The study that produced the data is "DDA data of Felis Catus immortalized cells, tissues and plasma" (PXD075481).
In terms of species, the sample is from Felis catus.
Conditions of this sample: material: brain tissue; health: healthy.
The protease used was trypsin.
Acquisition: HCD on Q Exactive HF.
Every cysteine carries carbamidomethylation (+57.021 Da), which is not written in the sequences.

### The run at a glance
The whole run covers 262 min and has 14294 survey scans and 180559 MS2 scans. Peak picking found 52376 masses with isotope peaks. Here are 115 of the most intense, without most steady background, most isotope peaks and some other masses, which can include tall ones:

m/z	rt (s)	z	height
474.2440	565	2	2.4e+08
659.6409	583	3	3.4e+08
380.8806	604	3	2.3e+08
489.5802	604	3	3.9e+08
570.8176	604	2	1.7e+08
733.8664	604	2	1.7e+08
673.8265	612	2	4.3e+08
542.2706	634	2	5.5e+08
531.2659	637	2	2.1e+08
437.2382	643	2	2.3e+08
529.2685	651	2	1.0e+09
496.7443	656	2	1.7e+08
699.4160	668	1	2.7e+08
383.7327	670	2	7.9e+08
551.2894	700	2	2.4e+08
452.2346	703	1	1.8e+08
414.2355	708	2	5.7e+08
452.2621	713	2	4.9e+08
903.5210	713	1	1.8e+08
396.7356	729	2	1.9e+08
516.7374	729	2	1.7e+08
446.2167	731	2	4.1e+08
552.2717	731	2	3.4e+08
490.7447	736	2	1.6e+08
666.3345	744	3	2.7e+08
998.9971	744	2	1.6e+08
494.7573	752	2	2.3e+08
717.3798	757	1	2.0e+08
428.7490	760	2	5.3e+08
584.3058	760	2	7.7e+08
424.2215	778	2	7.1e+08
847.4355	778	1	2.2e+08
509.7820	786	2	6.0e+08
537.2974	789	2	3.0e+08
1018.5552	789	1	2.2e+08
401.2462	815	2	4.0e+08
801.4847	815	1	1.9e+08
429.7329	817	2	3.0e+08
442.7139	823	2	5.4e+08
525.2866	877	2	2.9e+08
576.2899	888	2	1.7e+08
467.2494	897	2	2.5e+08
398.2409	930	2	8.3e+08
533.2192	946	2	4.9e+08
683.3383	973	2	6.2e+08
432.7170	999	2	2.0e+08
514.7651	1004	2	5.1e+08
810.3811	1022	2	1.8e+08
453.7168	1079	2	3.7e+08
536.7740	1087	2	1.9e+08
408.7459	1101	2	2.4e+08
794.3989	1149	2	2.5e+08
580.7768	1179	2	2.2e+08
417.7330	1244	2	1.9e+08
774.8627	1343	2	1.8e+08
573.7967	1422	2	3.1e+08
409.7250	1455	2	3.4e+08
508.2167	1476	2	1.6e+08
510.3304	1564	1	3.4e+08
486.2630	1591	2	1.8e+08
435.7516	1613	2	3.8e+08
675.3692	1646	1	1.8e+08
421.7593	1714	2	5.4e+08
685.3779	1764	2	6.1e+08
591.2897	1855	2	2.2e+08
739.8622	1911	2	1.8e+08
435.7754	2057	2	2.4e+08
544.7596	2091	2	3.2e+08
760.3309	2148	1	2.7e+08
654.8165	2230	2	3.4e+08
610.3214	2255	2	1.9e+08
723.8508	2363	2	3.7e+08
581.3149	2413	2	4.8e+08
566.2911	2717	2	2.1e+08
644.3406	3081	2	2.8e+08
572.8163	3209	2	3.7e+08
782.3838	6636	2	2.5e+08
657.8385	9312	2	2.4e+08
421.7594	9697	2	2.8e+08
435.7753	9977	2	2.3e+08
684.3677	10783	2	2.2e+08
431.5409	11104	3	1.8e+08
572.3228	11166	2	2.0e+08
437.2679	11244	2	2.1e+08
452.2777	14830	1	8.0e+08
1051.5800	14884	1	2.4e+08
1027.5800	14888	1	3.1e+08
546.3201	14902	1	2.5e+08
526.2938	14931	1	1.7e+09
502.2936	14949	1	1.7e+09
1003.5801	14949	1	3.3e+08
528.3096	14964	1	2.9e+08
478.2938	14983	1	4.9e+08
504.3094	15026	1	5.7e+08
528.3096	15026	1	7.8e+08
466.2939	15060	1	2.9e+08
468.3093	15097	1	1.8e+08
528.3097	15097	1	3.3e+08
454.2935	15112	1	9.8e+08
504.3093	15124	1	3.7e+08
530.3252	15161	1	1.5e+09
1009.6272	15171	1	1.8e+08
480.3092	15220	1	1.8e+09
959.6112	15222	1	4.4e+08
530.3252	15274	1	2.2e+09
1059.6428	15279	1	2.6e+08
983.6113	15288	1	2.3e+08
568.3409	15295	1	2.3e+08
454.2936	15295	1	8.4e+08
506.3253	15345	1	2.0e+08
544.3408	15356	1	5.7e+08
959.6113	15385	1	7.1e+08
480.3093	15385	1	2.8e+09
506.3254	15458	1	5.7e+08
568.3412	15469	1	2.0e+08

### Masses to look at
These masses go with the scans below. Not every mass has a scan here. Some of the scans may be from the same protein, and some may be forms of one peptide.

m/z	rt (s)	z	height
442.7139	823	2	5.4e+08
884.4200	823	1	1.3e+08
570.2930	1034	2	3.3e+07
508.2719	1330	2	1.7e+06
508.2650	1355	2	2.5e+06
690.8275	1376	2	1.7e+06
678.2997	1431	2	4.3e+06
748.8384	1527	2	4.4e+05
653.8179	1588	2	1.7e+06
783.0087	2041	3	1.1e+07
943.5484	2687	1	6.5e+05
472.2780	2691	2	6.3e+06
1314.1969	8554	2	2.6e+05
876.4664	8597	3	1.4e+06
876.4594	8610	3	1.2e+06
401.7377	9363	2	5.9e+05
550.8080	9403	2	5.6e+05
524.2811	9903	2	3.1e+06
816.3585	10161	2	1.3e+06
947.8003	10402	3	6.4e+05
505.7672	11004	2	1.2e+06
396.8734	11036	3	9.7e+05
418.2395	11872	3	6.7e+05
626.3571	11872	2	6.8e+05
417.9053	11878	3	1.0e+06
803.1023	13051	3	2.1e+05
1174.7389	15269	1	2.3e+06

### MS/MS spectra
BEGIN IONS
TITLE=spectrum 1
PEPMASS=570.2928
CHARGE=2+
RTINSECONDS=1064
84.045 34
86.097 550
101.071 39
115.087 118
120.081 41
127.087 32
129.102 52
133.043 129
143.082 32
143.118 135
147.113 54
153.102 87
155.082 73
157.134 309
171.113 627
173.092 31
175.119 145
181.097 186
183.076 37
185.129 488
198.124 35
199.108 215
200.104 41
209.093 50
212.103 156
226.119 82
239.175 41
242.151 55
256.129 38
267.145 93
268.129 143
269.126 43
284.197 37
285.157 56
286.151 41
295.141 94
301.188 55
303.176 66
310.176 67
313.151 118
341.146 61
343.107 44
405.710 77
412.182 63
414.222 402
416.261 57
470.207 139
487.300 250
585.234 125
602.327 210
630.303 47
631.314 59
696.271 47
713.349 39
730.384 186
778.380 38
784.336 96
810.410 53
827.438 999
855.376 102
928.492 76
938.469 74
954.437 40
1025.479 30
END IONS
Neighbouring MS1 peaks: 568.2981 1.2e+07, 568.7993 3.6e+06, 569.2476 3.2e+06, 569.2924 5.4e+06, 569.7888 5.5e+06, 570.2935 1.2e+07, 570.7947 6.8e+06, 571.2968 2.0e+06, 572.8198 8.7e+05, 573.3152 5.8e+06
Peak assignments:
- 175.12: y1+
- 303.18: y2+
- 416.26: y3+
- 487.30: y4+
- 602.33: y5+
- 730.38: y6+
- 827.44: y7+
- 414.22: y7++
- 928.49: y8+
- 212.10: b3+
- 313.15: b4+
- 286.15: y2-NH3+
- 810.41: y7-NH3+
- 405.71: y7-NH3++
- 295.14: b4-H2O+
- 285.16: a4+
- 127.09: internal GP-CO
- 155.08: internal GP
- 157.13: internal AI-CO
- 171.11: internal PT-CO
- 181.10: internal PT-H2O
- 185.13: internal AI
- 198.12: internal PQ-CO
- 199.11: internal PT
- 226.12: internal PQ
- 242.15: internal IQ
- 256.13: internal GPT
- 341.15: internal PQD
- 412.18: internal PQDA
- 84.05: immonium Q-NH3
- 86.10: immonium L/I
- 101.07: immonium Q
Peptide candidates:
- GGPTPQDAIQR, confident
From: Charged multivesicular body protein 4B (CHMP4B, A0ABI8A9Z4)

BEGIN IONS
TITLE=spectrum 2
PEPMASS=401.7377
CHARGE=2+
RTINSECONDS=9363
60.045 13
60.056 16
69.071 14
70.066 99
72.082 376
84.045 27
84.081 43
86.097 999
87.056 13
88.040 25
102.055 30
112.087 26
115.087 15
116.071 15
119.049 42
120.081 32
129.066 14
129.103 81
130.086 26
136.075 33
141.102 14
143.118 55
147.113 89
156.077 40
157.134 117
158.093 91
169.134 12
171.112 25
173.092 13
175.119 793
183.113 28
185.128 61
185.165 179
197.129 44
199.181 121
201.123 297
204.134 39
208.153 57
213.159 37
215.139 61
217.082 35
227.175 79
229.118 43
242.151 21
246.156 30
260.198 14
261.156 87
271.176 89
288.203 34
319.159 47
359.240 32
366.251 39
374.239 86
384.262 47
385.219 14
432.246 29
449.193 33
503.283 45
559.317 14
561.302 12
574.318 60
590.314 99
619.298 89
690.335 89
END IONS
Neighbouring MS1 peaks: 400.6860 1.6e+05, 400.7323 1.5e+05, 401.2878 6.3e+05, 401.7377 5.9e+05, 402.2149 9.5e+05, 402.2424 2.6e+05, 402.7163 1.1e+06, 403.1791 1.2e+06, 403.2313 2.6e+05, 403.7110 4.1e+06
Peak assignments:
- 147.11: y1+
- 204.13: y2+
- 261.16: y3+
- 374.24: y4+
- 503.28: y5+
- 590.31: y6+
- 213.16: b2+
- 129.10: y1-H2O+
- 130.09: y1-NH3+
- 185.17: a2+
- 60.05: immonium S
- 72.08: immonium V
- 84.05: immonium E-H2O
- 84.08: immonium K-NH3
- 86.10: immonium L/I
- 102.06: immonium E
Peptide candidates:
- VLSELGGK, confident
From: isoleucine--tRNA ligase (IARS2, A0ABI7W322)
Likely co-fragmented peptide: IAGLCNR, charge 2, m/z 402.22; its peaks: y1+ 175.12, b2+ 185.13, b3+ 242.15, y3+ 449.19, y5+ 619.30, y6+ 690.34

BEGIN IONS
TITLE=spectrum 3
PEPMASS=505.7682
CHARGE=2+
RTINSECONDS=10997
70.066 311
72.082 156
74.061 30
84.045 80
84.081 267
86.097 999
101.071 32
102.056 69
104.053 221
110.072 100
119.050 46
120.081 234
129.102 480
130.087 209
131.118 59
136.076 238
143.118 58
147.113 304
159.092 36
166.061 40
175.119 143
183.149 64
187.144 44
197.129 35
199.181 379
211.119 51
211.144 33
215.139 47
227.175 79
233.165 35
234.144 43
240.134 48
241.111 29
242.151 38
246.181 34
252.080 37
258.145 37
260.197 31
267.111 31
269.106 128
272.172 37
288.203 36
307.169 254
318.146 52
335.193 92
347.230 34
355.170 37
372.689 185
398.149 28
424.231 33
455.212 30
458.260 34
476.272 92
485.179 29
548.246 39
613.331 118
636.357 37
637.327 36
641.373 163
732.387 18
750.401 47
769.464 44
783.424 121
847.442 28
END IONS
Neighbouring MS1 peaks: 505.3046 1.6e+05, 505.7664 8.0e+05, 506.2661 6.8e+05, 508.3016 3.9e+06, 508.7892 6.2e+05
Peak assignments:
- 147.11: y1+
- 246.18: y2+
- 637.33: y5+
- 750.40: y6+
- 424.23: y7++
- 129.10: y1-H2O+
- 130.09: y1-NH3+
- 732.39: y6-H2O+
- 455.21: internal PLED
- 70.07: immonium P
- 72.08: immonium V
- 84.05: immonium E-H2O
- 84.08: immonium K-NH3
- 86.10: immonium L/I
- 102.06: immonium E
- 120.08: immonium F
- 136.08: immonium Y
Peptide candidates:
- YPLEDFVK, confident
From: 4-aminobutyrate aminotransferase, mitochondrial (ABAT, A0ABI7WQ92)

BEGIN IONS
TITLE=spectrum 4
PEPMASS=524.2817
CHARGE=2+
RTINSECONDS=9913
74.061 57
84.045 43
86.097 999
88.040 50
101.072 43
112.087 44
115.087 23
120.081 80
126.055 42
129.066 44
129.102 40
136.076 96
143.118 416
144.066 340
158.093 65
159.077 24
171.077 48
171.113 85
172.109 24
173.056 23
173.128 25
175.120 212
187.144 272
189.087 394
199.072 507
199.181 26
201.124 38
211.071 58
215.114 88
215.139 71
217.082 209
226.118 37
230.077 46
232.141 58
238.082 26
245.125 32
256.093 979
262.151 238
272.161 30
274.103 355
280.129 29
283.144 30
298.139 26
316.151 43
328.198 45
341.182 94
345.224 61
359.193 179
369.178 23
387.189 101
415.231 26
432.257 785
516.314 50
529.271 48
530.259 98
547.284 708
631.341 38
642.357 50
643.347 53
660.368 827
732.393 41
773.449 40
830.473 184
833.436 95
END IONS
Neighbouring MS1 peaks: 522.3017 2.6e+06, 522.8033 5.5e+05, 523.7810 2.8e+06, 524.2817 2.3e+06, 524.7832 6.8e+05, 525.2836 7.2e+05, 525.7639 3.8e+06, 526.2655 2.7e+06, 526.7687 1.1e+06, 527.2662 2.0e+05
Peak assignments:
- 175.12: y1+
- 516.31: y4+
- 732.39: y6+
- 833.44: y7+
- 215.14: b2+
- 158.09: y1-NH3+
- 74.06: a1+
- 187.14: a2+
- 84.05: immonium E-H2O
- 86.10: immonium L/I
- 88.04: immonium D
- 112.09: immonium R-NH3
Peptide candidates:
- TLTTDVIER, likely
From: isoleucine--tRNA ligase (IARS2, A0ABI7W322), if the peptide is right

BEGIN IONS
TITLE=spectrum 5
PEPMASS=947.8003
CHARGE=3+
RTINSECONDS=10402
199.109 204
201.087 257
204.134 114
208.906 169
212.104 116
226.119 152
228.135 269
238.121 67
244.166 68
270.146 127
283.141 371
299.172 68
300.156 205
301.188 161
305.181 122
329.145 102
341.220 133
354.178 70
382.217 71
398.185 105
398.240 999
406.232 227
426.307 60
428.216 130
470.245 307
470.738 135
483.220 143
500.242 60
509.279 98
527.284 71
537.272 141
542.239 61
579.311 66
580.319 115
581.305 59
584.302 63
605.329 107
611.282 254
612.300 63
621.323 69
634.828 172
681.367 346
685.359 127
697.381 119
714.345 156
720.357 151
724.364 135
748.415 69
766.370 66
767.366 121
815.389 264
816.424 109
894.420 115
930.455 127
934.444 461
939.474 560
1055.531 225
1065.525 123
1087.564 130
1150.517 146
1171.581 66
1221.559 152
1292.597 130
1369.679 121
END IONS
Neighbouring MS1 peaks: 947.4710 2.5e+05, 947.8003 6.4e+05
Peak assignments:
- 204.13: y2+
- 305.18: y3+
- 406.23: y4+
- 537.27: y5+
- 934.44: y8+
- 1150.52: y10+
- 1221.56: y11+
- 611.28: y11++
- 1292.60: y12+
- 767.37: y14++
- 201.09: b2+
- 300.16: b3+
- 428.22: b4+
- 527.28: b5+
- 584.30: b6+
- 697.38: b7+
- 509.28: b5-H2O+
- 283.14: internal QPG
- 299.17: internal GLQ
- 329.15: internal QAE
- 354.18: internal PGQA
- 398.19: internal PNW
- 398.24: internal QVGL
- 483.22: internal PGQAE
Peptide candidates:
- AEVQVGLQPGQAEQLAASEPNWMTTGK with an M+1 precursor, likely
- AEVQVGLQPGQAEQ[+0.9840]LAASEPNWMTTGK, unlikely
- AEVQVGLQPGQ[+0.9840]AEQLAASEPNWMTTGK, unlikely
- AEVQVGLQ[+0.9840]PGQAEQLAASEPNWMTTGK, unlikely
From: Sugar phosphate phosphatase (ARMT1, A0ABI7Y3S6)

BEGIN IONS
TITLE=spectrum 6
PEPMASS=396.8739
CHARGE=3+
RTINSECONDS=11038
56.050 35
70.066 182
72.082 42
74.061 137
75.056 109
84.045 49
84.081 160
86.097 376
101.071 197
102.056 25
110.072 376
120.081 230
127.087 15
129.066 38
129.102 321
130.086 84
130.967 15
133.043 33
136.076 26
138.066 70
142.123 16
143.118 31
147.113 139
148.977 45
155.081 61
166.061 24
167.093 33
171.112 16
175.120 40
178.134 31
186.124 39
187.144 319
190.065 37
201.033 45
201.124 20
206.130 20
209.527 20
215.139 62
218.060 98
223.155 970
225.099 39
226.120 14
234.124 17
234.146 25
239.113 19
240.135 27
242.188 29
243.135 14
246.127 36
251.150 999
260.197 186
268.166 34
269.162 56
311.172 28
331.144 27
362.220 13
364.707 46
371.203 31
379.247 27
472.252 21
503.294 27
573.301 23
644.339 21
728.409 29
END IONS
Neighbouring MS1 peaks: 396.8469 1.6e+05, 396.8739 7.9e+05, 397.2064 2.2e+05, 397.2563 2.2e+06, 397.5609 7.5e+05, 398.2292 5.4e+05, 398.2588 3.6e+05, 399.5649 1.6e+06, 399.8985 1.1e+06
Peak assignments:
- 147.11: y1+
- 74.06: y1++
- 234.15: y2+
- 371.20: y3+
- 472.25: y4+
- 573.30: y5+
- 644.34: y6+
- 215.14: b2+
- 129.10: y1-H2O+
- 130.09: y1-NH3+
- 187.14: a2+
- 331.14: internal LGC
- 84.08: immonium K-NH3
- 86.10: immonium L/I
- 110.07: immonium H
- 133.04: immonium C(cam)
Peptide candidates:
- TLGCLATTHSK, confident
From: 4-aminobutyrate aminotransferase, mitochondrial (ABAT, A0ABI7WQ92)

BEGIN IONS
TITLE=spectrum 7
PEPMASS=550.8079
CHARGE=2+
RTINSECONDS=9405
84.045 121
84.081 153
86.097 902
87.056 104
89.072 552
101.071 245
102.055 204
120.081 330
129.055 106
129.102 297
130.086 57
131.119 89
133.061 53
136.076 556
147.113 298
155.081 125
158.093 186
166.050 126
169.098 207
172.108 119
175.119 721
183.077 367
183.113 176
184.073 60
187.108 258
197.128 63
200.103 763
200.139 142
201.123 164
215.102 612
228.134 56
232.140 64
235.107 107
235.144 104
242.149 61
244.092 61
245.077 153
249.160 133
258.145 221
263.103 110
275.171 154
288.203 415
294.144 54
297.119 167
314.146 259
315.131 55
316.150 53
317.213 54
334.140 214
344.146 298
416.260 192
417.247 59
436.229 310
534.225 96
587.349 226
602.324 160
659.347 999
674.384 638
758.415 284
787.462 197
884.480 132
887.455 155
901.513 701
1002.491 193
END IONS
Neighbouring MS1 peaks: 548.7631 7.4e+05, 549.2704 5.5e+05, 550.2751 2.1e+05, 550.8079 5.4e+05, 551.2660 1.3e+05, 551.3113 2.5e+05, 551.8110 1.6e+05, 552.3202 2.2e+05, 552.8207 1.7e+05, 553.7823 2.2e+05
Peak assignments:
- 175.12: y1+
- 288.20: y2+
- 417.25: y3+
- 587.35: y5+
- 674.38: y6+
- 787.46: y7+
- 901.51: y8+
- 200.10: b2+
- 314.15: b3+
- 158.09: y1-NH3+
- 884.48: y8-NH3+
- 183.08: b2-NH3+
- 297.12: b3-NH3+
- 172.11: a2+
- 258.15: internal SAV
- 84.05: immonium E-H2O
- 86.10: immonium L/I
- 87.06: immonium N
- 101.07: immonium Q
- 102.06: immonium E
Peptide candidates:
- AQNLSAVEIR, confident
From: isoleucine--tRNA ligase (IARS2, A0ABI7W322)

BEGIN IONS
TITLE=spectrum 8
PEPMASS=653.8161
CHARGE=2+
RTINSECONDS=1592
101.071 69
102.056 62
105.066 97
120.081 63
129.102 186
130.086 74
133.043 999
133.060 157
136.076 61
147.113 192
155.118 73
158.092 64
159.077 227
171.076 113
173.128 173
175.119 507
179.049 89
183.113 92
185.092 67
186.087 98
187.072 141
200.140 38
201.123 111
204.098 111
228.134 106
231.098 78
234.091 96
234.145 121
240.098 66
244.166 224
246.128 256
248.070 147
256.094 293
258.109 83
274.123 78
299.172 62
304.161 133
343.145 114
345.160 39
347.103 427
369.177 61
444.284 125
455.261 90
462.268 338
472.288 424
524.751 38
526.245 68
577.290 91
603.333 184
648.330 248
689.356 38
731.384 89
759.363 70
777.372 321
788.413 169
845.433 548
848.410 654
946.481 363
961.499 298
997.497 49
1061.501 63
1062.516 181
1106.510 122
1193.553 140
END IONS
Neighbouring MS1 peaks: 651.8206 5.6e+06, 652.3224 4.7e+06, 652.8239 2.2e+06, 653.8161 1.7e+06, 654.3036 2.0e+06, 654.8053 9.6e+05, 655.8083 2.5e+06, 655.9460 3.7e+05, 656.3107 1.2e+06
Peak assignments:
- 175.12: y1+
- 472.29: y4+
- 603.33: y5+
- 731.38: y6+
- 788.41: y7+
- 845.43: y8+
- 946.48: y9+
- 1106.51: y10+
- 1193.55: y11+
- 201.12: b2+
- 158.09: y1-NH3+
- 455.26: y4-NH3+
- 183.11: b2-H2O+
- 343.15: b3-H2O+
- 173.13: a2+
- 101.07: immonium Q
- 133.04: immonium C(cam)
Peptide candidates:
- ISCTGGQMPTVR, confident
From: Collagen type VI alpha 3 chain (COL6A3, A0ABI7X184)
Likely co-fragmented peptide: DACLAEADSTVR, charge 2, m/z 654.30; its peaks: b2+ 187.07, b3+ 347.10, y4+ 462.27, y6+ 648.33, y7+ 777.37, y8+ 848.41, y9+ 961.50

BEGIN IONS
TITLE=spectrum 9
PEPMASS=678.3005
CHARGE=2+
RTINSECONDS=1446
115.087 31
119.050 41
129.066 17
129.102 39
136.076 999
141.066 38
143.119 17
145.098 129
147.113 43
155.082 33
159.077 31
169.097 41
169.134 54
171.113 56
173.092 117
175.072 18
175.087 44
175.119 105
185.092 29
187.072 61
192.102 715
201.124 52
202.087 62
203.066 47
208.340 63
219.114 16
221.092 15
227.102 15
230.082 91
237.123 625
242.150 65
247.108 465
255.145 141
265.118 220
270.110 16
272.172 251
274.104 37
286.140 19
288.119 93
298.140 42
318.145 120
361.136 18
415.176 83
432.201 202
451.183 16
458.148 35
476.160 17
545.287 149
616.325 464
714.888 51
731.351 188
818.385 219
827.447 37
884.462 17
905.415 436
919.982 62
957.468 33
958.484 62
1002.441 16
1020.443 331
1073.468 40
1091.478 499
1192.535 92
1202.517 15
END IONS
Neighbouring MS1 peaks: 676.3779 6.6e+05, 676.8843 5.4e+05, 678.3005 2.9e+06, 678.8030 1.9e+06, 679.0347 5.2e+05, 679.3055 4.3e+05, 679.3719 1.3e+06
Peak assignments:
- 175.12: y1+
- 272.17: y2+
- 432.20: y3+
- 545.29: y4+
- 616.33: y5+
- 731.35: y6+
- 818.39: y7+
- 905.42: y8+
- 1020.44: y9+
- 1091.48: y10+
- 1192.54: y11+
- 265.12: b2+
- 451.18: b4+
- 255.15: y2-NH3+
- 415.18: y3-NH3+
- 1002.44: y9-H2O+
- 1073.47: y10-H2O+
- 247.11: b2-H2O+
- 318.15: b3-H2O+
- 237.12: a2+
- 145.10: internal TA-CO
- 155.08: internal TA-H2O
- 159.08: internal AD-CO
- 173.09: internal TA
- 175.07: internal SS
- 187.07: internal AD
- 203.07: internal DS
- 270.11: internal TAD-H2O
- 274.10: internal ADS
- 288.12: internal TAD
- 361.14: internal ADSS
- 136.08: immonium Y
Peptide candidates:
- YTADSSDALCPR, confident
From: isoleucine--tRNA ligase (IARS2, A0ABI7W322)

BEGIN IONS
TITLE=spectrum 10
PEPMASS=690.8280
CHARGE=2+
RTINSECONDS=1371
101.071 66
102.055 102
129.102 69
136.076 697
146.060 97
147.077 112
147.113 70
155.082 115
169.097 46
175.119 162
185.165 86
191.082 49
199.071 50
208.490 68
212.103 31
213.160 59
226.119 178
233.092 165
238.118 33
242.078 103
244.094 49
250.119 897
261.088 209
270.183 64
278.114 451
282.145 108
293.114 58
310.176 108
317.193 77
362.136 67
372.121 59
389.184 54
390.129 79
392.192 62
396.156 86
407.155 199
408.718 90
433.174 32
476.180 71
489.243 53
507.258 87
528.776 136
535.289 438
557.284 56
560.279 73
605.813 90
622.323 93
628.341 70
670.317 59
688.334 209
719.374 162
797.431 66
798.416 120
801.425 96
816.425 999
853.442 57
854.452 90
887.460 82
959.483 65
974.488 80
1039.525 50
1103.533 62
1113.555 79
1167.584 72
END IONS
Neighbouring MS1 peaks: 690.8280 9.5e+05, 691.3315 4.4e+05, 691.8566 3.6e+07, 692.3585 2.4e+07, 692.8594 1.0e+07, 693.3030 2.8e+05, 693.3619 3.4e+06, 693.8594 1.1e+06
Peak assignments:
- 147.11: y1+
- 310.18: y2+
- 535.29: y4+
- 622.32: y5+
- 719.37: y6+
- 816.43: y7+
- 408.72: y7++
- 887.46: y8+
- 974.49: y9+
- 1103.53: y10+
- 278.11: b2+
- 407.16: b3+
- 129.10: y1-H2O+
- 798.42: y7-H2O+
- 261.09: b2-NH3+
- 390.13: b3-NH3+
- 476.18: b4-H2O+
- 250.12: a2+
- 169.10: internal AP
- 226.12: internal PQ
- 282.15: internal PPS
- 293.11: internal YE
- 389.18: internal PQY
- 507.26: internal PPSPQ
- 670.32: internal PPSPQY
- 101.07: immonium Q
- 102.06: immonium E
- 136.08: immonium Y
Peptide candidates:
- NYESAPPSPQYK, confident
From: gamma-glutamylcyclotransferase (GGCT, A0ABI7Y8X8)

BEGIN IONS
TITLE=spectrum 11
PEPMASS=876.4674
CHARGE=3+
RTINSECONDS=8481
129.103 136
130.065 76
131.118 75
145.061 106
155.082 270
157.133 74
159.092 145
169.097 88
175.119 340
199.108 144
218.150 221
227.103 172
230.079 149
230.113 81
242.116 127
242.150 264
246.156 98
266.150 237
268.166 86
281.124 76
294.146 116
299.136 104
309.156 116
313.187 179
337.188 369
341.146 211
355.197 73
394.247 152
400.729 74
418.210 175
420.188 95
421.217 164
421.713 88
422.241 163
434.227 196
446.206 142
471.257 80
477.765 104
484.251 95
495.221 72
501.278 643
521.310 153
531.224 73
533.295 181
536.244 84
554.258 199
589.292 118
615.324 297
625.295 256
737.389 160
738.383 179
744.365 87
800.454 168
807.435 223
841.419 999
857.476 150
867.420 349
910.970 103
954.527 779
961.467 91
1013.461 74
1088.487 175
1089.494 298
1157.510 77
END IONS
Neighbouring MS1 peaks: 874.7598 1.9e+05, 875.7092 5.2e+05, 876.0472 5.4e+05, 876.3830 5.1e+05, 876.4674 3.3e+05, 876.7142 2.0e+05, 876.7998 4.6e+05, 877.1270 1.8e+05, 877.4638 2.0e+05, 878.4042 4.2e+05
Peak assignments:
- 218.15: y2+
- 434.23: y4+
- 533.30: y5+
- 800.45: y8+
- 400.73: y8++
- 857.48: y9+
- 954.53: y10+
- 477.77: y10++
- 910.97: y19++
- 242.15: b2+
- 313.19: b3+
- 471.26: b5+
- 807.44: b9+
- 129.10: y1-H2O+
- 230.11: internal AAS
- 242.12: internal PSG
- 266.15: internal PPA
- 268.17: internal PGL
- 309.16: internal PGPG
- 337.19: internal PPAA
- 422.24: internal PGPGL
- 521.31: internal PGPGLV
- 554.26: internal PPSGSQ
Peptide candidates:
- LQAASPPAAPPSGSQALEPGPGLVTDAK, probable
From: cAMP-dependent protein kinase type II-alpha regulatory subunit (PRKAR2A, A0ABI8AAM4)

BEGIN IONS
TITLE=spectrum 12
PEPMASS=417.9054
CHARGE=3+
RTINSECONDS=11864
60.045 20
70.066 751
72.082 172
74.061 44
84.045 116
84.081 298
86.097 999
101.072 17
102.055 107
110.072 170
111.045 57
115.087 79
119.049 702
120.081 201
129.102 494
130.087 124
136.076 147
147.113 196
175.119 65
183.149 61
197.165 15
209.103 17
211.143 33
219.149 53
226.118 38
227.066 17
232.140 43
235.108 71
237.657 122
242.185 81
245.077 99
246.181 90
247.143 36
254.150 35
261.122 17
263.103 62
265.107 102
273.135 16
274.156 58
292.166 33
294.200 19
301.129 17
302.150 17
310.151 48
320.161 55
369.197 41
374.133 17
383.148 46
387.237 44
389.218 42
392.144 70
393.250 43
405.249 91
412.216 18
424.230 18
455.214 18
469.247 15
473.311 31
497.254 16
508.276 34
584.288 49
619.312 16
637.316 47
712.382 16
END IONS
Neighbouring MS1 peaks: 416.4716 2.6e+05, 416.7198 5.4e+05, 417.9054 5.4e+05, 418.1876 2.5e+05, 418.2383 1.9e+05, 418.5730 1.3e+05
Compared with scan 3, this peptide measures about 241.17 Da heavier. Shared peaks include that scan's y1+, y2+, y5+ and y7++.
Peak assignments:
- 147.11: y1+
- 74.06: y1++
- 246.18: y2+
- 393.25: y3+
- 508.28: y4+
- 637.32: y5+
- 424.23: y7++
- 242.19: b2+
- 405.25: b3+
- 129.10: y1-H2O+
- 130.09: y1-NH3+
- 619.31: y5-H2O+
- 497.25: y8-NH3++
- 387.24: b3-H2O+
- 183.15: internal PL-CO
- 211.14: internal PL
- 219.15: internal FV-CO
- 227.07: internal ED-H2O
- 235.11: internal DF-CO
- 245.08: internal ED
- 247.14: internal FV
- 261.12: internal YP
- 263.10: internal DF
- 292.17: internal KY
- 374.13: internal EDF-H2O
- 389.22: internal KYP
- 392.14: internal EDF
- 455.21: internal PLED
- 70.07: immonium P
- 72.08: immonium V
- 84.05: immonium E-H2O
- 84.08: immonium K-NH3
- 86.10: immonium L/I
- 102.06: immonium E
- 120.08: immonium F
- 136.08: immonium Y
Peptide candidates:
- LKYPLEDFVK, confident
From: 4-aminobutyrate aminotransferase, mitochondrial (ABAT, A0ABI7WQ92)

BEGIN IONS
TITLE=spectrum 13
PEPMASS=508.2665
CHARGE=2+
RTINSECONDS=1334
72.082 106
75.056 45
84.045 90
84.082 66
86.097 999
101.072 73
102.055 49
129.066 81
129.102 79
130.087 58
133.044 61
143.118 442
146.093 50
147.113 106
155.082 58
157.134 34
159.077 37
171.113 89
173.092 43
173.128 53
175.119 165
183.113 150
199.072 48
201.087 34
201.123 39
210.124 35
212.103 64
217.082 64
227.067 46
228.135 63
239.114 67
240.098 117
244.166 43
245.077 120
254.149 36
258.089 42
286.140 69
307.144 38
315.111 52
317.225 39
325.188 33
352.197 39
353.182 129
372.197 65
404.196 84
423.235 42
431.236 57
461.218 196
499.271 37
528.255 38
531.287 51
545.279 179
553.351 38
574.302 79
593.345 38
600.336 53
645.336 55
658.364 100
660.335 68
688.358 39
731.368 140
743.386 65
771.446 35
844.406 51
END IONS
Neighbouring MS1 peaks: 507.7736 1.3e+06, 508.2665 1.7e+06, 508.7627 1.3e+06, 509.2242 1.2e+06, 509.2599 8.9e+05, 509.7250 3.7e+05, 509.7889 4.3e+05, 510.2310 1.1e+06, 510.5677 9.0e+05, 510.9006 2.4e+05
Peak assignments:
- 175.12: y1+
- 431.24: y4+
- 545.28: y5+
- 658.36: y6+
- 771.45: y7+
- 245.08: b2+
- 528.26: y5-NH3+
- 227.07: b2-H2O+
- 102.06: a1+
- 217.08: a2+
- 84.05: immonium E-H2O
- 86.10: immonium L/I
Peptide candidates:
- EDLLNNAAR, confident
From: 4-aminobutyrate aminotransferase, mitochondrial (ABAT, A0ABI7WQ92)
Likely co-fragmented peptide: QQLAIGPCK, charge 2, m/z 507.78; its peaks: y1+ 147.11, y2+ 307.14, y3+ 404.20, y4+ 461.22, y5+ 574.30, y6+ 645.34

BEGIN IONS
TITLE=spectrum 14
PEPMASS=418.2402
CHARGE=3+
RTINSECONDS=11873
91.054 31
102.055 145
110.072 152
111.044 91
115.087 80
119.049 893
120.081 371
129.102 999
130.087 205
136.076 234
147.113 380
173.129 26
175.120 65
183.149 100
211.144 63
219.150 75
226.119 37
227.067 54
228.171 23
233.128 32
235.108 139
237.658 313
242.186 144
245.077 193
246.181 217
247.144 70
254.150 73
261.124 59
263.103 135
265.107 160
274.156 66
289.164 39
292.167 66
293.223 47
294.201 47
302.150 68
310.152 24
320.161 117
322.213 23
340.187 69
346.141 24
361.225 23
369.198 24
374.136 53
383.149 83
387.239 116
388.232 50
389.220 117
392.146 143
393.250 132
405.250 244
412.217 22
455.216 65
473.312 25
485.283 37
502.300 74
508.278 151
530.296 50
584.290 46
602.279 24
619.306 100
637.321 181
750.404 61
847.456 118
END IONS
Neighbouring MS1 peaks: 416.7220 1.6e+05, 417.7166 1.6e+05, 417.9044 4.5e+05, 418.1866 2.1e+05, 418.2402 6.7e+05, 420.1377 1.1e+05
Peak assignments:
- 147.11: y1+
- 246.18: y2+
- 393.25: y3+
- 508.28: y4+
- 637.32: y5+
- 750.40: y6+
- 847.46: y7+
- 242.19: b2+
- 405.25: b3+
- 502.30: b4+
- 129.10: y1-H2O+
- 130.09: y1-NH3+
- 228.17: y2-H2O+
- 619.31: y5-H2O+
- 387.24: b3-H2O+
- 340.19: internal PLE
- 374.14: internal EDF-H2O
- 389.22: internal KYP
- 392.15: internal EDF
- 455.22: internal PLED
- 602.28: internal PLEDF
- 102.06: immonium E
- 120.08: immonium F
- 136.08: immonium Y
Peptide candidates:
- LKYPLEDFVK with an M+1 precursor, confident
From: 4-aminobutyrate aminotransferase, mitochondrial (ABAT, A0ABI7WQ92)

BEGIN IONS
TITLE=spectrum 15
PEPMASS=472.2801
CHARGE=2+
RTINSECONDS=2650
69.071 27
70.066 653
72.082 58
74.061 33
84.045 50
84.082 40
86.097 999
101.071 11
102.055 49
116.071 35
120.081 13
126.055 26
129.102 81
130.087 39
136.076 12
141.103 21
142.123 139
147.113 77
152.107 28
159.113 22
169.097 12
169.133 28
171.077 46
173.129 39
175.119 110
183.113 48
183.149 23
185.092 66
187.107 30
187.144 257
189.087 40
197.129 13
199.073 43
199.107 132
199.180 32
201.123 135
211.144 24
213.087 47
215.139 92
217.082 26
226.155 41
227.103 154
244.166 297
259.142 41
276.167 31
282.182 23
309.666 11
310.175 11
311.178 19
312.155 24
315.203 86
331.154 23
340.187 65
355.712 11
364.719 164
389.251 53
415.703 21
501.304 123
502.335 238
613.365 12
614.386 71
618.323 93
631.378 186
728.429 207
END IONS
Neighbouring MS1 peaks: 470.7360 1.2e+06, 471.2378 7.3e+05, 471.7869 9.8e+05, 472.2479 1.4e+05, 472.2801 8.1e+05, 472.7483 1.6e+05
Peak assignments:
- 147.11: y1+
- 244.17: y2+
- 315.20: y3+
- 501.30: y5+
- 614.39: y6+
- 217.08: b2+
- 129.10: y1-H2O+
- 130.09: y1-NH3+
- 226.16: y2-H2O+
- 199.07: b2-H2O+
- 312.16: b3-H2O+
- 102.06: a1+
- 189.09: a2+
- 141.10: internal AP-CO
- 159.11: internal SV-CO
- 169.10: internal AP
- 173.13: internal SL-CO
- 183.11: internal SL-H2O
- 187.11: internal SV
- 201.12: internal SL
- 70.07: immonium P
- 72.08: immonium V
- 84.05: immonium E-H2O
- 84.08: immonium K-NH3
- 86.10: immonium L/I
Peptide candidates:
- ESLLSVAPK, confident
From: 4-aminobutyrate aminotransferase, mitochondrial (ABAT, A0ABI7WQ92)
Likely co-fragmented peptide: ITPELLTR, charge 2, m/z 471.79; its peaks: y1+ 175.12, b2+ 215.14, y2+ 276.17, y3+ 389.25, y4+ 502.34, y5+ 631.38, y6+ 728.43

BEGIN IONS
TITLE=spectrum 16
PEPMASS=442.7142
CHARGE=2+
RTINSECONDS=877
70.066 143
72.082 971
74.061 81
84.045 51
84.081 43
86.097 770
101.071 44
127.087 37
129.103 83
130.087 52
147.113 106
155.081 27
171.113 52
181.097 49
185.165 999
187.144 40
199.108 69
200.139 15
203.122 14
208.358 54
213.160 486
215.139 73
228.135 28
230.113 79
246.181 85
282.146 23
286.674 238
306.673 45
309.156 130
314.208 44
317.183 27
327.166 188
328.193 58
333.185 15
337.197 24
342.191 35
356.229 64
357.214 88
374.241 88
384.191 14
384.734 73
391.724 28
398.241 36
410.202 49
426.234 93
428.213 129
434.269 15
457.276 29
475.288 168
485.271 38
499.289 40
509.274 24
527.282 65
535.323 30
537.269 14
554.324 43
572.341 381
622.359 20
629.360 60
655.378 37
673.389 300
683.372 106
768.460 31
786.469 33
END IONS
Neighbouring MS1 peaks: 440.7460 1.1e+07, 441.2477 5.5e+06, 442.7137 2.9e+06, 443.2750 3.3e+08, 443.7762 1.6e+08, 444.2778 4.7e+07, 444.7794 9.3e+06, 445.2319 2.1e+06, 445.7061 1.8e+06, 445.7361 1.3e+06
Peak assignments:
- 147.11: y1+
- 171.11: b2+
- 428.21: b4+
- 129.10: y1-H2O+
- 130.09: y1-NH3+
- 282.15: b3-NH3+
- 410.20: b4-H2O+
- 84.05: immonium E-H2O
- 84.08: immonium K-NH3
- 86.10: immonium L/I
- 101.07: immonium Q
Peptide candidates:
- LGQEM[+15.9949]YK, probable
From: Transmembrane channel-like protein (TMC4, A0ABI8AJJ7)

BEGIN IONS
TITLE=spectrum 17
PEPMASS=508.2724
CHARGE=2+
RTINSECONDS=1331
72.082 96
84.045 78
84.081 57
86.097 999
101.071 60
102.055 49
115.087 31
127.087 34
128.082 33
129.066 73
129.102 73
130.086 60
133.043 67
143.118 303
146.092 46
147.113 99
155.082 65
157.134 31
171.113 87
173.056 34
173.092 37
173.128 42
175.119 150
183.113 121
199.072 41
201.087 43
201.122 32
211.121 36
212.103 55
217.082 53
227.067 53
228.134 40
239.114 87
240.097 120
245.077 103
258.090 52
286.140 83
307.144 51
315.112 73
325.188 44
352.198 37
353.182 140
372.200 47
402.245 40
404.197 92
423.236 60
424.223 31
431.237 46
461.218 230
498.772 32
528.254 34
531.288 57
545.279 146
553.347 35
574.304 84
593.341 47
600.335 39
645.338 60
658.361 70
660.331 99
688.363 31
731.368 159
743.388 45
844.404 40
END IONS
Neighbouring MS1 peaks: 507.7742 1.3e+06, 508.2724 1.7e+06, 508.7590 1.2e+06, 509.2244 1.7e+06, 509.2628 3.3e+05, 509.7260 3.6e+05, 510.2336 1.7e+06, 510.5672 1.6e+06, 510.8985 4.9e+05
Peak assignments:
- 147.11: y1+
- 307.14: y2+
- 404.20: y3+
- 461.22: y4+
- 574.30: y5+
- 645.34: y6+
- 129.10: y1-H2O+
- 130.09: y1-NH3+
- 239.11: b2-H2O+
- 240.10: b2-NH3+
- 352.20: b3-H2O+
- 353.18: b3-NH3+
- 423.24: b4-H2O+
- 424.22: b4-NH3+
- 593.34: b6-H2O+
- 101.07: a1+
- 498.77: precursor-H2O++
- 127.09: internal GP-CO
- 143.12: internal IG-CO
- 155.08: internal GP
- 171.11: internal IG
- 258.09: internal PC
- 315.11: internal GPC
- 84.05: immonium Q-NH3
- 84.08: immonium K-NH3
- 86.10: immonium L/I
- 133.04: immonium C(cam)
Peptide candidates:
- QQLAIGPCK with an M+1 precursor, probable
- EDLLNNAAR, unlikely
From: ArfGAP with GTPase domain, ankyrin repeat and PH domain 3 (AGAP3, A0ABI8A2B6)
Likely co-fragmented peptide: DGLAEEVQR, charge 2, m/z 508.75; its peaks: b2+ 173.06, y1+ 175.12, b3+ 286.14, y3+ 402.25, y4+ 531.29, y5+ 660.33, y6+ 731.37

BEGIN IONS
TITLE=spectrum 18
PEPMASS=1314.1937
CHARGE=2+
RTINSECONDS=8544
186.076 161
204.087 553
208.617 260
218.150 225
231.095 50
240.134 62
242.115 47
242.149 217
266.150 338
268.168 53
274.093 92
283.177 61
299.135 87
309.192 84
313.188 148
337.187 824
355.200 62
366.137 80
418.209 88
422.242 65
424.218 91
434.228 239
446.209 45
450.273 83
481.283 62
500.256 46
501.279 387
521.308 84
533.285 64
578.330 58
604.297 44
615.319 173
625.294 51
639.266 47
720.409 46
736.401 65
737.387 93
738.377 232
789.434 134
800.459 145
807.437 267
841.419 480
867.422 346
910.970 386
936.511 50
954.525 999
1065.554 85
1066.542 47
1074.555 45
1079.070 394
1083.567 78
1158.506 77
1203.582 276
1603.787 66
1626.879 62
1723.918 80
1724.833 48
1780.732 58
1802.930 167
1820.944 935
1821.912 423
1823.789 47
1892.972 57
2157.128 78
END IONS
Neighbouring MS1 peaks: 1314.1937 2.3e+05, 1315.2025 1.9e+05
The same neutral mass as scan 11, at another charge. Shared peaks include that scan's b3+, b9+, y2+, y4+, y5+, y8+, y10+ and y19++.
Peak assignments:
- 218.15: y2+
- 434.23: y4+
- 533.29: y5+
- 800.46: y8+
- 954.53: y10+
- 1083.57: y11+
- 1723.92: y18+
- 1820.94: y19+
- 910.97: y19++
- 2157.13: y23+
- 1079.07: y23++
- 242.15: b2+
- 313.19: b3+
- 736.40: b8+
- 807.44: b9+
- 936.51: y10-H2O+
- 1065.55: y11-H2O+
- 1066.54: y11-NH3+
- 1802.93: y19-H2O+
- 789.43: b9-H2O+
- 240.13: internal PAA
- 242.12: internal PSG
- 266.15: internal PPA
- 268.17: internal PGL
- 337.19: internal PPAA
- 422.24: internal PGPGL
- 521.31: internal PGPGLV
Peptide candidates:
- LQAASPPAAPPSGSQALEPGPGLVTDAK, probable
From: cAMP-dependent protein kinase type II-alpha regulatory subunit (PRKAR2A, A0ABI8AAM4)

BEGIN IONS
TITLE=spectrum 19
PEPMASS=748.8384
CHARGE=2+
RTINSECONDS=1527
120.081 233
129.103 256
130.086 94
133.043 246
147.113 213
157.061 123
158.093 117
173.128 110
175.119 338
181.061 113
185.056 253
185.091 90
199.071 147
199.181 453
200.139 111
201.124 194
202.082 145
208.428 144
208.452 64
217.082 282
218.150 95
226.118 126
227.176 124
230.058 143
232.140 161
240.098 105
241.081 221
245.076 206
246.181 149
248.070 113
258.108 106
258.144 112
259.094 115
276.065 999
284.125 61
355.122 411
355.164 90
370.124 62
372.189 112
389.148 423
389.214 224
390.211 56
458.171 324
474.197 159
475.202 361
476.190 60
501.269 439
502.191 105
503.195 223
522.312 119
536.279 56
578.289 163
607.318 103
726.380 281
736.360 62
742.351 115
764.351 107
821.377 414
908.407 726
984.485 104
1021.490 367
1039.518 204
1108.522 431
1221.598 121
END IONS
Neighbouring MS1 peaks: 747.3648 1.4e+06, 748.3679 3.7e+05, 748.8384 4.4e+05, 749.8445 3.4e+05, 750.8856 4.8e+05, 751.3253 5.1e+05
Peak assignments:
- 175.12: y1+
- 390.21: y3+
- 578.29: y5+
- 764.35: y7+
- 821.38: y8+
- 908.41: y9+
- 1021.49: y10+
- 1108.52: y11+
- 1221.60: y12+
- 276.07: b2+
- 389.15: b3+
- 158.09: y1-NH3+
- 458.17: b4-H2O+
- 133.04: a1+
- 248.07: a2+
- 202.08: internal SGG
- 258.14: internal LSG
Peptide candidates:
- CDLSLSGGETSSQR, confident
From: Sugar phosphate phosphatase (ARMT1, A0ABI7Y3S6)

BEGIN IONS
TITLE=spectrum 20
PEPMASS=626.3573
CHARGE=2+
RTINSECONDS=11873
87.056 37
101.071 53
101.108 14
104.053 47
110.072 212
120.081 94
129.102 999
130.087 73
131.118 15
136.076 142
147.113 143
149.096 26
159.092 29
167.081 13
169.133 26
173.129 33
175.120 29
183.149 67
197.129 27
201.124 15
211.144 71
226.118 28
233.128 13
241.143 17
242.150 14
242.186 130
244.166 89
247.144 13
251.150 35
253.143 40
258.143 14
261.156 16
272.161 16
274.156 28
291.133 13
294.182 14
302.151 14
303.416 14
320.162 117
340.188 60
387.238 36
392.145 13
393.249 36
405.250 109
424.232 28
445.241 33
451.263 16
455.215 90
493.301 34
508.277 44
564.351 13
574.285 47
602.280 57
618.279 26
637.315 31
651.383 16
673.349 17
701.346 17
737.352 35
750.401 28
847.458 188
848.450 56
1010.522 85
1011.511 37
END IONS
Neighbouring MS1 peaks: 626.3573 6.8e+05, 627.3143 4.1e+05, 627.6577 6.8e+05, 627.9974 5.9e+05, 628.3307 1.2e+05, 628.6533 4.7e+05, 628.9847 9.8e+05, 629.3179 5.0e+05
The same neutral mass as scan 12, in a different charge state and at about the same time. Shared peaks include scan 12's b2+, b3+, y1+, y3+, y4+, y5+ and y7++.
Peak assignments:
- 147.11: y1+
- 393.25: y3+
- 508.28: y4+
- 637.32: y5+
- 750.40: y6+
- 847.46: y7+
- 424.23: y7++
- 1010.52: y8+
- 242.19: b2+
- 405.25: b3+
- 129.10: y1-H2O+
- 130.09: y1-NH3+
- 387.24: b3-H2O+
- 340.19: internal PLE
- 392.15: internal EDF
- 455.22: internal PLED
- 602.28: internal PLEDF
- 701.35: internal PLEDFV
- 101.11: immonium K
- 120.08: immonium F
- 136.08: immonium Y
Peptide candidates:
- LKYPLEDFVK, confident
From: 4-aminobutyrate aminotransferase, mitochondrial (ABAT, A0ABI7WQ92)

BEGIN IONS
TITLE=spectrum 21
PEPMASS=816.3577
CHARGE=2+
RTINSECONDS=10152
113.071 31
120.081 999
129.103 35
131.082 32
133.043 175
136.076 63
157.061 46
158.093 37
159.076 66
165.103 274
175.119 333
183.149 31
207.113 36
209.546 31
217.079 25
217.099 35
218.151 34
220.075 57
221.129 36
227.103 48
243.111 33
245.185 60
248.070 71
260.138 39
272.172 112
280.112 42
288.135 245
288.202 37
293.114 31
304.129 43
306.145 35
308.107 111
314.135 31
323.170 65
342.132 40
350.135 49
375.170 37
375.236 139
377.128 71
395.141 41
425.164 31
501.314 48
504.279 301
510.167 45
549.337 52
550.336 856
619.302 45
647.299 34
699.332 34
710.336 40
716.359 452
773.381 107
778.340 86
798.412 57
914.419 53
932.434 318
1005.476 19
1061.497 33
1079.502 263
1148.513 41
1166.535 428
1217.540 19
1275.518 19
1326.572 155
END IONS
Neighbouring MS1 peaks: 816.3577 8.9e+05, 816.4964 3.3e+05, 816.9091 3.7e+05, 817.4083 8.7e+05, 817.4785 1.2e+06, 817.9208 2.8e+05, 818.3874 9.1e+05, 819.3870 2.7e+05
Peak assignments:
- 175.12: y1+
- 288.20: y2+
- 375.24: y3+
- 504.28: y4+
- 619.30: y5+
- 716.36: y6+
- 932.43: y8+
- 1079.50: y9+
- 1166.54: y10+
- 1326.57: y11+
- 159.08: b2+
- 306.15: b3+
- 158.09: y1-NH3+
- 699.33: y6-NH3+
- 914.42: y8-H2O+
- 1061.50: y9-H2O+
- 288.14: b3-H2O+
- 131.08: a2+
- 220.08: internal CS-CO
- 248.07: internal CS
- 280.11: internal FC-CO
- 308.11: internal FC
- 314.14: internal DTP
- 342.13: internal PDE
- 350.14: internal SFD
- 377.13: internal FCS-H2O
- 395.14: internal FCS
- 510.17: internal CSFD
- 120.08: immonium F
- 133.04: immonium C(cam)
Peptide candidates:
- GTFCSFDTPDESIR, confident
From: 4-aminobutyrate aminotransferase, mitochondrial (ABAT, A0ABI7WQ92)

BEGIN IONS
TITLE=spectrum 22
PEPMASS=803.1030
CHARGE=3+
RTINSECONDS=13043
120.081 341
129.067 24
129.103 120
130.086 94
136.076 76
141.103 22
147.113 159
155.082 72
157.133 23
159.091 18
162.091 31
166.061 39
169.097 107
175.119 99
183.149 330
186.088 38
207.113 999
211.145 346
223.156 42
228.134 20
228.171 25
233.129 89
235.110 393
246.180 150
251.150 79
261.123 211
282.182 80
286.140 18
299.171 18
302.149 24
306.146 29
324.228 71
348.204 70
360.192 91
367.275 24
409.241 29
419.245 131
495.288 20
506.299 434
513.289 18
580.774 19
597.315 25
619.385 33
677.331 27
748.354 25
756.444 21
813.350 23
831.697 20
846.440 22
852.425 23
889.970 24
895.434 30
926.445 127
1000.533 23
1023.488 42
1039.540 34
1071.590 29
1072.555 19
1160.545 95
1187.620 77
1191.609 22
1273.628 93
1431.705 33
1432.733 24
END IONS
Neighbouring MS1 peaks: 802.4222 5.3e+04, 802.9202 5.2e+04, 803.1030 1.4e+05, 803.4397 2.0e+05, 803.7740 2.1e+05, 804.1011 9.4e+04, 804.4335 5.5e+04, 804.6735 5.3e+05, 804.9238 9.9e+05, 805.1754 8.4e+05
Peak assignments:
- 147.11: y1+
- 246.18: y2+
- 409.24: y3+
- 506.30: y4+
- 619.39: y5+
- 756.44: y6+
- 1431.71: y12+
- 889.97: y15++
- 235.11: b2+
- 306.15: b3+
- 129.10: y1-H2O+
- 130.09: y1-NH3+
- 228.17: y2-H2O+
- 1072.56: b19-H2O++
- 207.11: a2+
- 141.10: internal AP-CO
- 169.10: internal AP
- 183.15: internal PI-CO
- 211.15: internal PI
- 223.16: internal HL-CO
- 233.13: internal PY-CO
- 251.15: internal HL
- 261.12: internal PY
- 282.18: internal API
- 324.23: internal PIL
- 348.20: internal LPH
- 360.19: internal PYV
- 677.33: internal PHLAEE
- 120.08: immonium F
- 136.08: immonium Y
Peptide candidates:
- SFAPILPHLAEEAFQHIPYVK, confident
From: isoleucine--tRNA ligase (IARS2, A0ABI7W322)

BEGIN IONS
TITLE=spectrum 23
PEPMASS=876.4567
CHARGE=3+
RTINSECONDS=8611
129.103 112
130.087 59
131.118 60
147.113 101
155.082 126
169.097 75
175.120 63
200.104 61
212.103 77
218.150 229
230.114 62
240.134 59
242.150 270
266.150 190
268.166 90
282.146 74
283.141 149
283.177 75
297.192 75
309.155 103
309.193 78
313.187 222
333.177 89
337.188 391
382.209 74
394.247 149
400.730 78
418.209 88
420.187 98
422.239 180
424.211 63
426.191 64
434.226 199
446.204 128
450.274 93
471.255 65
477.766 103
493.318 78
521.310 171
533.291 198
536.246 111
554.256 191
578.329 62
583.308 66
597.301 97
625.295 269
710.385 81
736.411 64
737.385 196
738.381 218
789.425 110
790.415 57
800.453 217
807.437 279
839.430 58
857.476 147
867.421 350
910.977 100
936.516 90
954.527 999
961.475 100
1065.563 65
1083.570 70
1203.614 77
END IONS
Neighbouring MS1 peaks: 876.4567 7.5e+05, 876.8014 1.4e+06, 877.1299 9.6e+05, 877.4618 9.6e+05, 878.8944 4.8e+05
The same neutral mass as scan 18, in a different charge state. The peaks in common include scan 18's b9+, y2+, y4+, y5+, y8+, y10+, y11+ and y19++.
Peak assignments:
- 147.11: y1+
- 218.15: y2+
- 333.18: y3+
- 434.23: y4+
- 533.29: y5+
- 800.45: y8+
- 400.73: y8++
- 857.48: y9+
- 954.53: y10+
- 477.77: y10++
- 1083.57: y11+
- 910.98: y19++
- 242.15: b2+
- 313.19: b3+
- 471.26: b5+
- 807.44: b9+
- 129.10: y1-H2O+
- 130.09: y1-NH3+
- 936.52: y10-H2O+
- 1065.56: y11-H2O+
- 789.43: b9-H2O+
- 790.42: b9-NH3+
- 155.08: internal PG
- 169.10: internal PA
- 200.10: internal QA
- 212.10: internal GPG
- 230.11: internal AAS
- 240.13: internal PAA
- 266.15: internal PPA
- 268.17: internal PGL
- 282.15: internal SPP
- 309.16: internal PGPG
- 337.19: internal PPAA
- 422.24: internal PGPGL
- 521.31: internal PGPGLV
- 554.26: internal PPSGSQ
- 583.31: internal PGLVTD
Peptide candidates:
- LQAASPPAAPPSGSQALEPGPGLVTDAK, confident
From: cAMP-dependent protein kinase type II-alpha regulatory subunit (PRKAR2A, A0ABI8AAM4)

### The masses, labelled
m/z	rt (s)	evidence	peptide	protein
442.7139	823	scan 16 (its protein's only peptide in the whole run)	LGQEM[+15.9949]YK	TMC4 (rests on one peptide)
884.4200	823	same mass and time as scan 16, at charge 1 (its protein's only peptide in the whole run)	LGQEM[+15.9949]YK	TMC4 (rests on one peptide)
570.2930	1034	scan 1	GGPTPQDAIQR	CHMP4B
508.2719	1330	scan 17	QQLAIGPCK with an M+1 precursor	AGAP3
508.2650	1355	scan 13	EDLLNNAAR	ABAT
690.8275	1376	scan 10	NYESAPPSPQYK	GGCT
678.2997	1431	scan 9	YTADSSDALCPR	IARS2
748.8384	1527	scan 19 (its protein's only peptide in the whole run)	CDLSLSGGETSSQR	ARMT1 (rests on one peptide)
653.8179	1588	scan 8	ISCTGGQMPTVR	COL6A3
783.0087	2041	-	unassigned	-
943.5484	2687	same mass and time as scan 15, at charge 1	ESLLSVAPK	ABAT
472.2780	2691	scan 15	ESLLSVAPK	ABAT
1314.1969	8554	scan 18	LQAASPPAAPPSGSQALEPGPGLVTDAK	PRKAR2A
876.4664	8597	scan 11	LQAASPPAAPPSGSQALEPGPGLVTDAK	PRKAR2A
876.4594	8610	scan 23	LQAASPPAAPPSGSQALEPGPGLVTDAK	PRKAR2A
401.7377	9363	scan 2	VLSELGGK	IARS2
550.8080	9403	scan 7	AQNLSAVEIR	IARS2
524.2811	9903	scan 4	TLTTDVIER (uncertain)	IARS2, if the peptide is right
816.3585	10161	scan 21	GTFCSFDTPDESIR	ABAT
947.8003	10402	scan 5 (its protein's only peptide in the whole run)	AEVQVGLQPGQAEQLAASEPNWMTTGK with an M+1 precursor (uncertain)	ARMT1 (rests on one peptide)
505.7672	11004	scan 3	YPLEDFVK	ABAT
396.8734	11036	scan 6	TLGCLATTHSK	ABAT
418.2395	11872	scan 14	LKYPLEDFVK with an M+1 precursor	ABAT
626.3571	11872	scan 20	LKYPLEDFVK	ABAT
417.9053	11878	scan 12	LKYPLEDFVK	ABAT
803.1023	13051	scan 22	SFAPILPHLAEEAFQHIPYVK	IARS2
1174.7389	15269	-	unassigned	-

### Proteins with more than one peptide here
- Scans 2, 7, 9 and 22: 4 peptides of isoleucine--tRNA ligase (IARS2, A0ABI7W322). These scans cover residues 164-181, 860-880 and 1020-1031 of its 1040 residues. Scan 4 may belong here too.
- Scans 3, 6, 12, 13, 14, 15, 20 and 21: 6 peptides of 4-aminobutyrate aminotransferase, mitochondrial (ABAT, A0ABI7WQ92). These scans cover residues 145-153, 221-231, 251-260, 402-410 and 437-450 of its 500 residues.
- Scans 5 and 19: 2 peptides of Sugar phosphate phosphatase (ARMT1, A0ABI7Y3S6). These scans cover residues 195-208 and 406-432 of its 442 residues.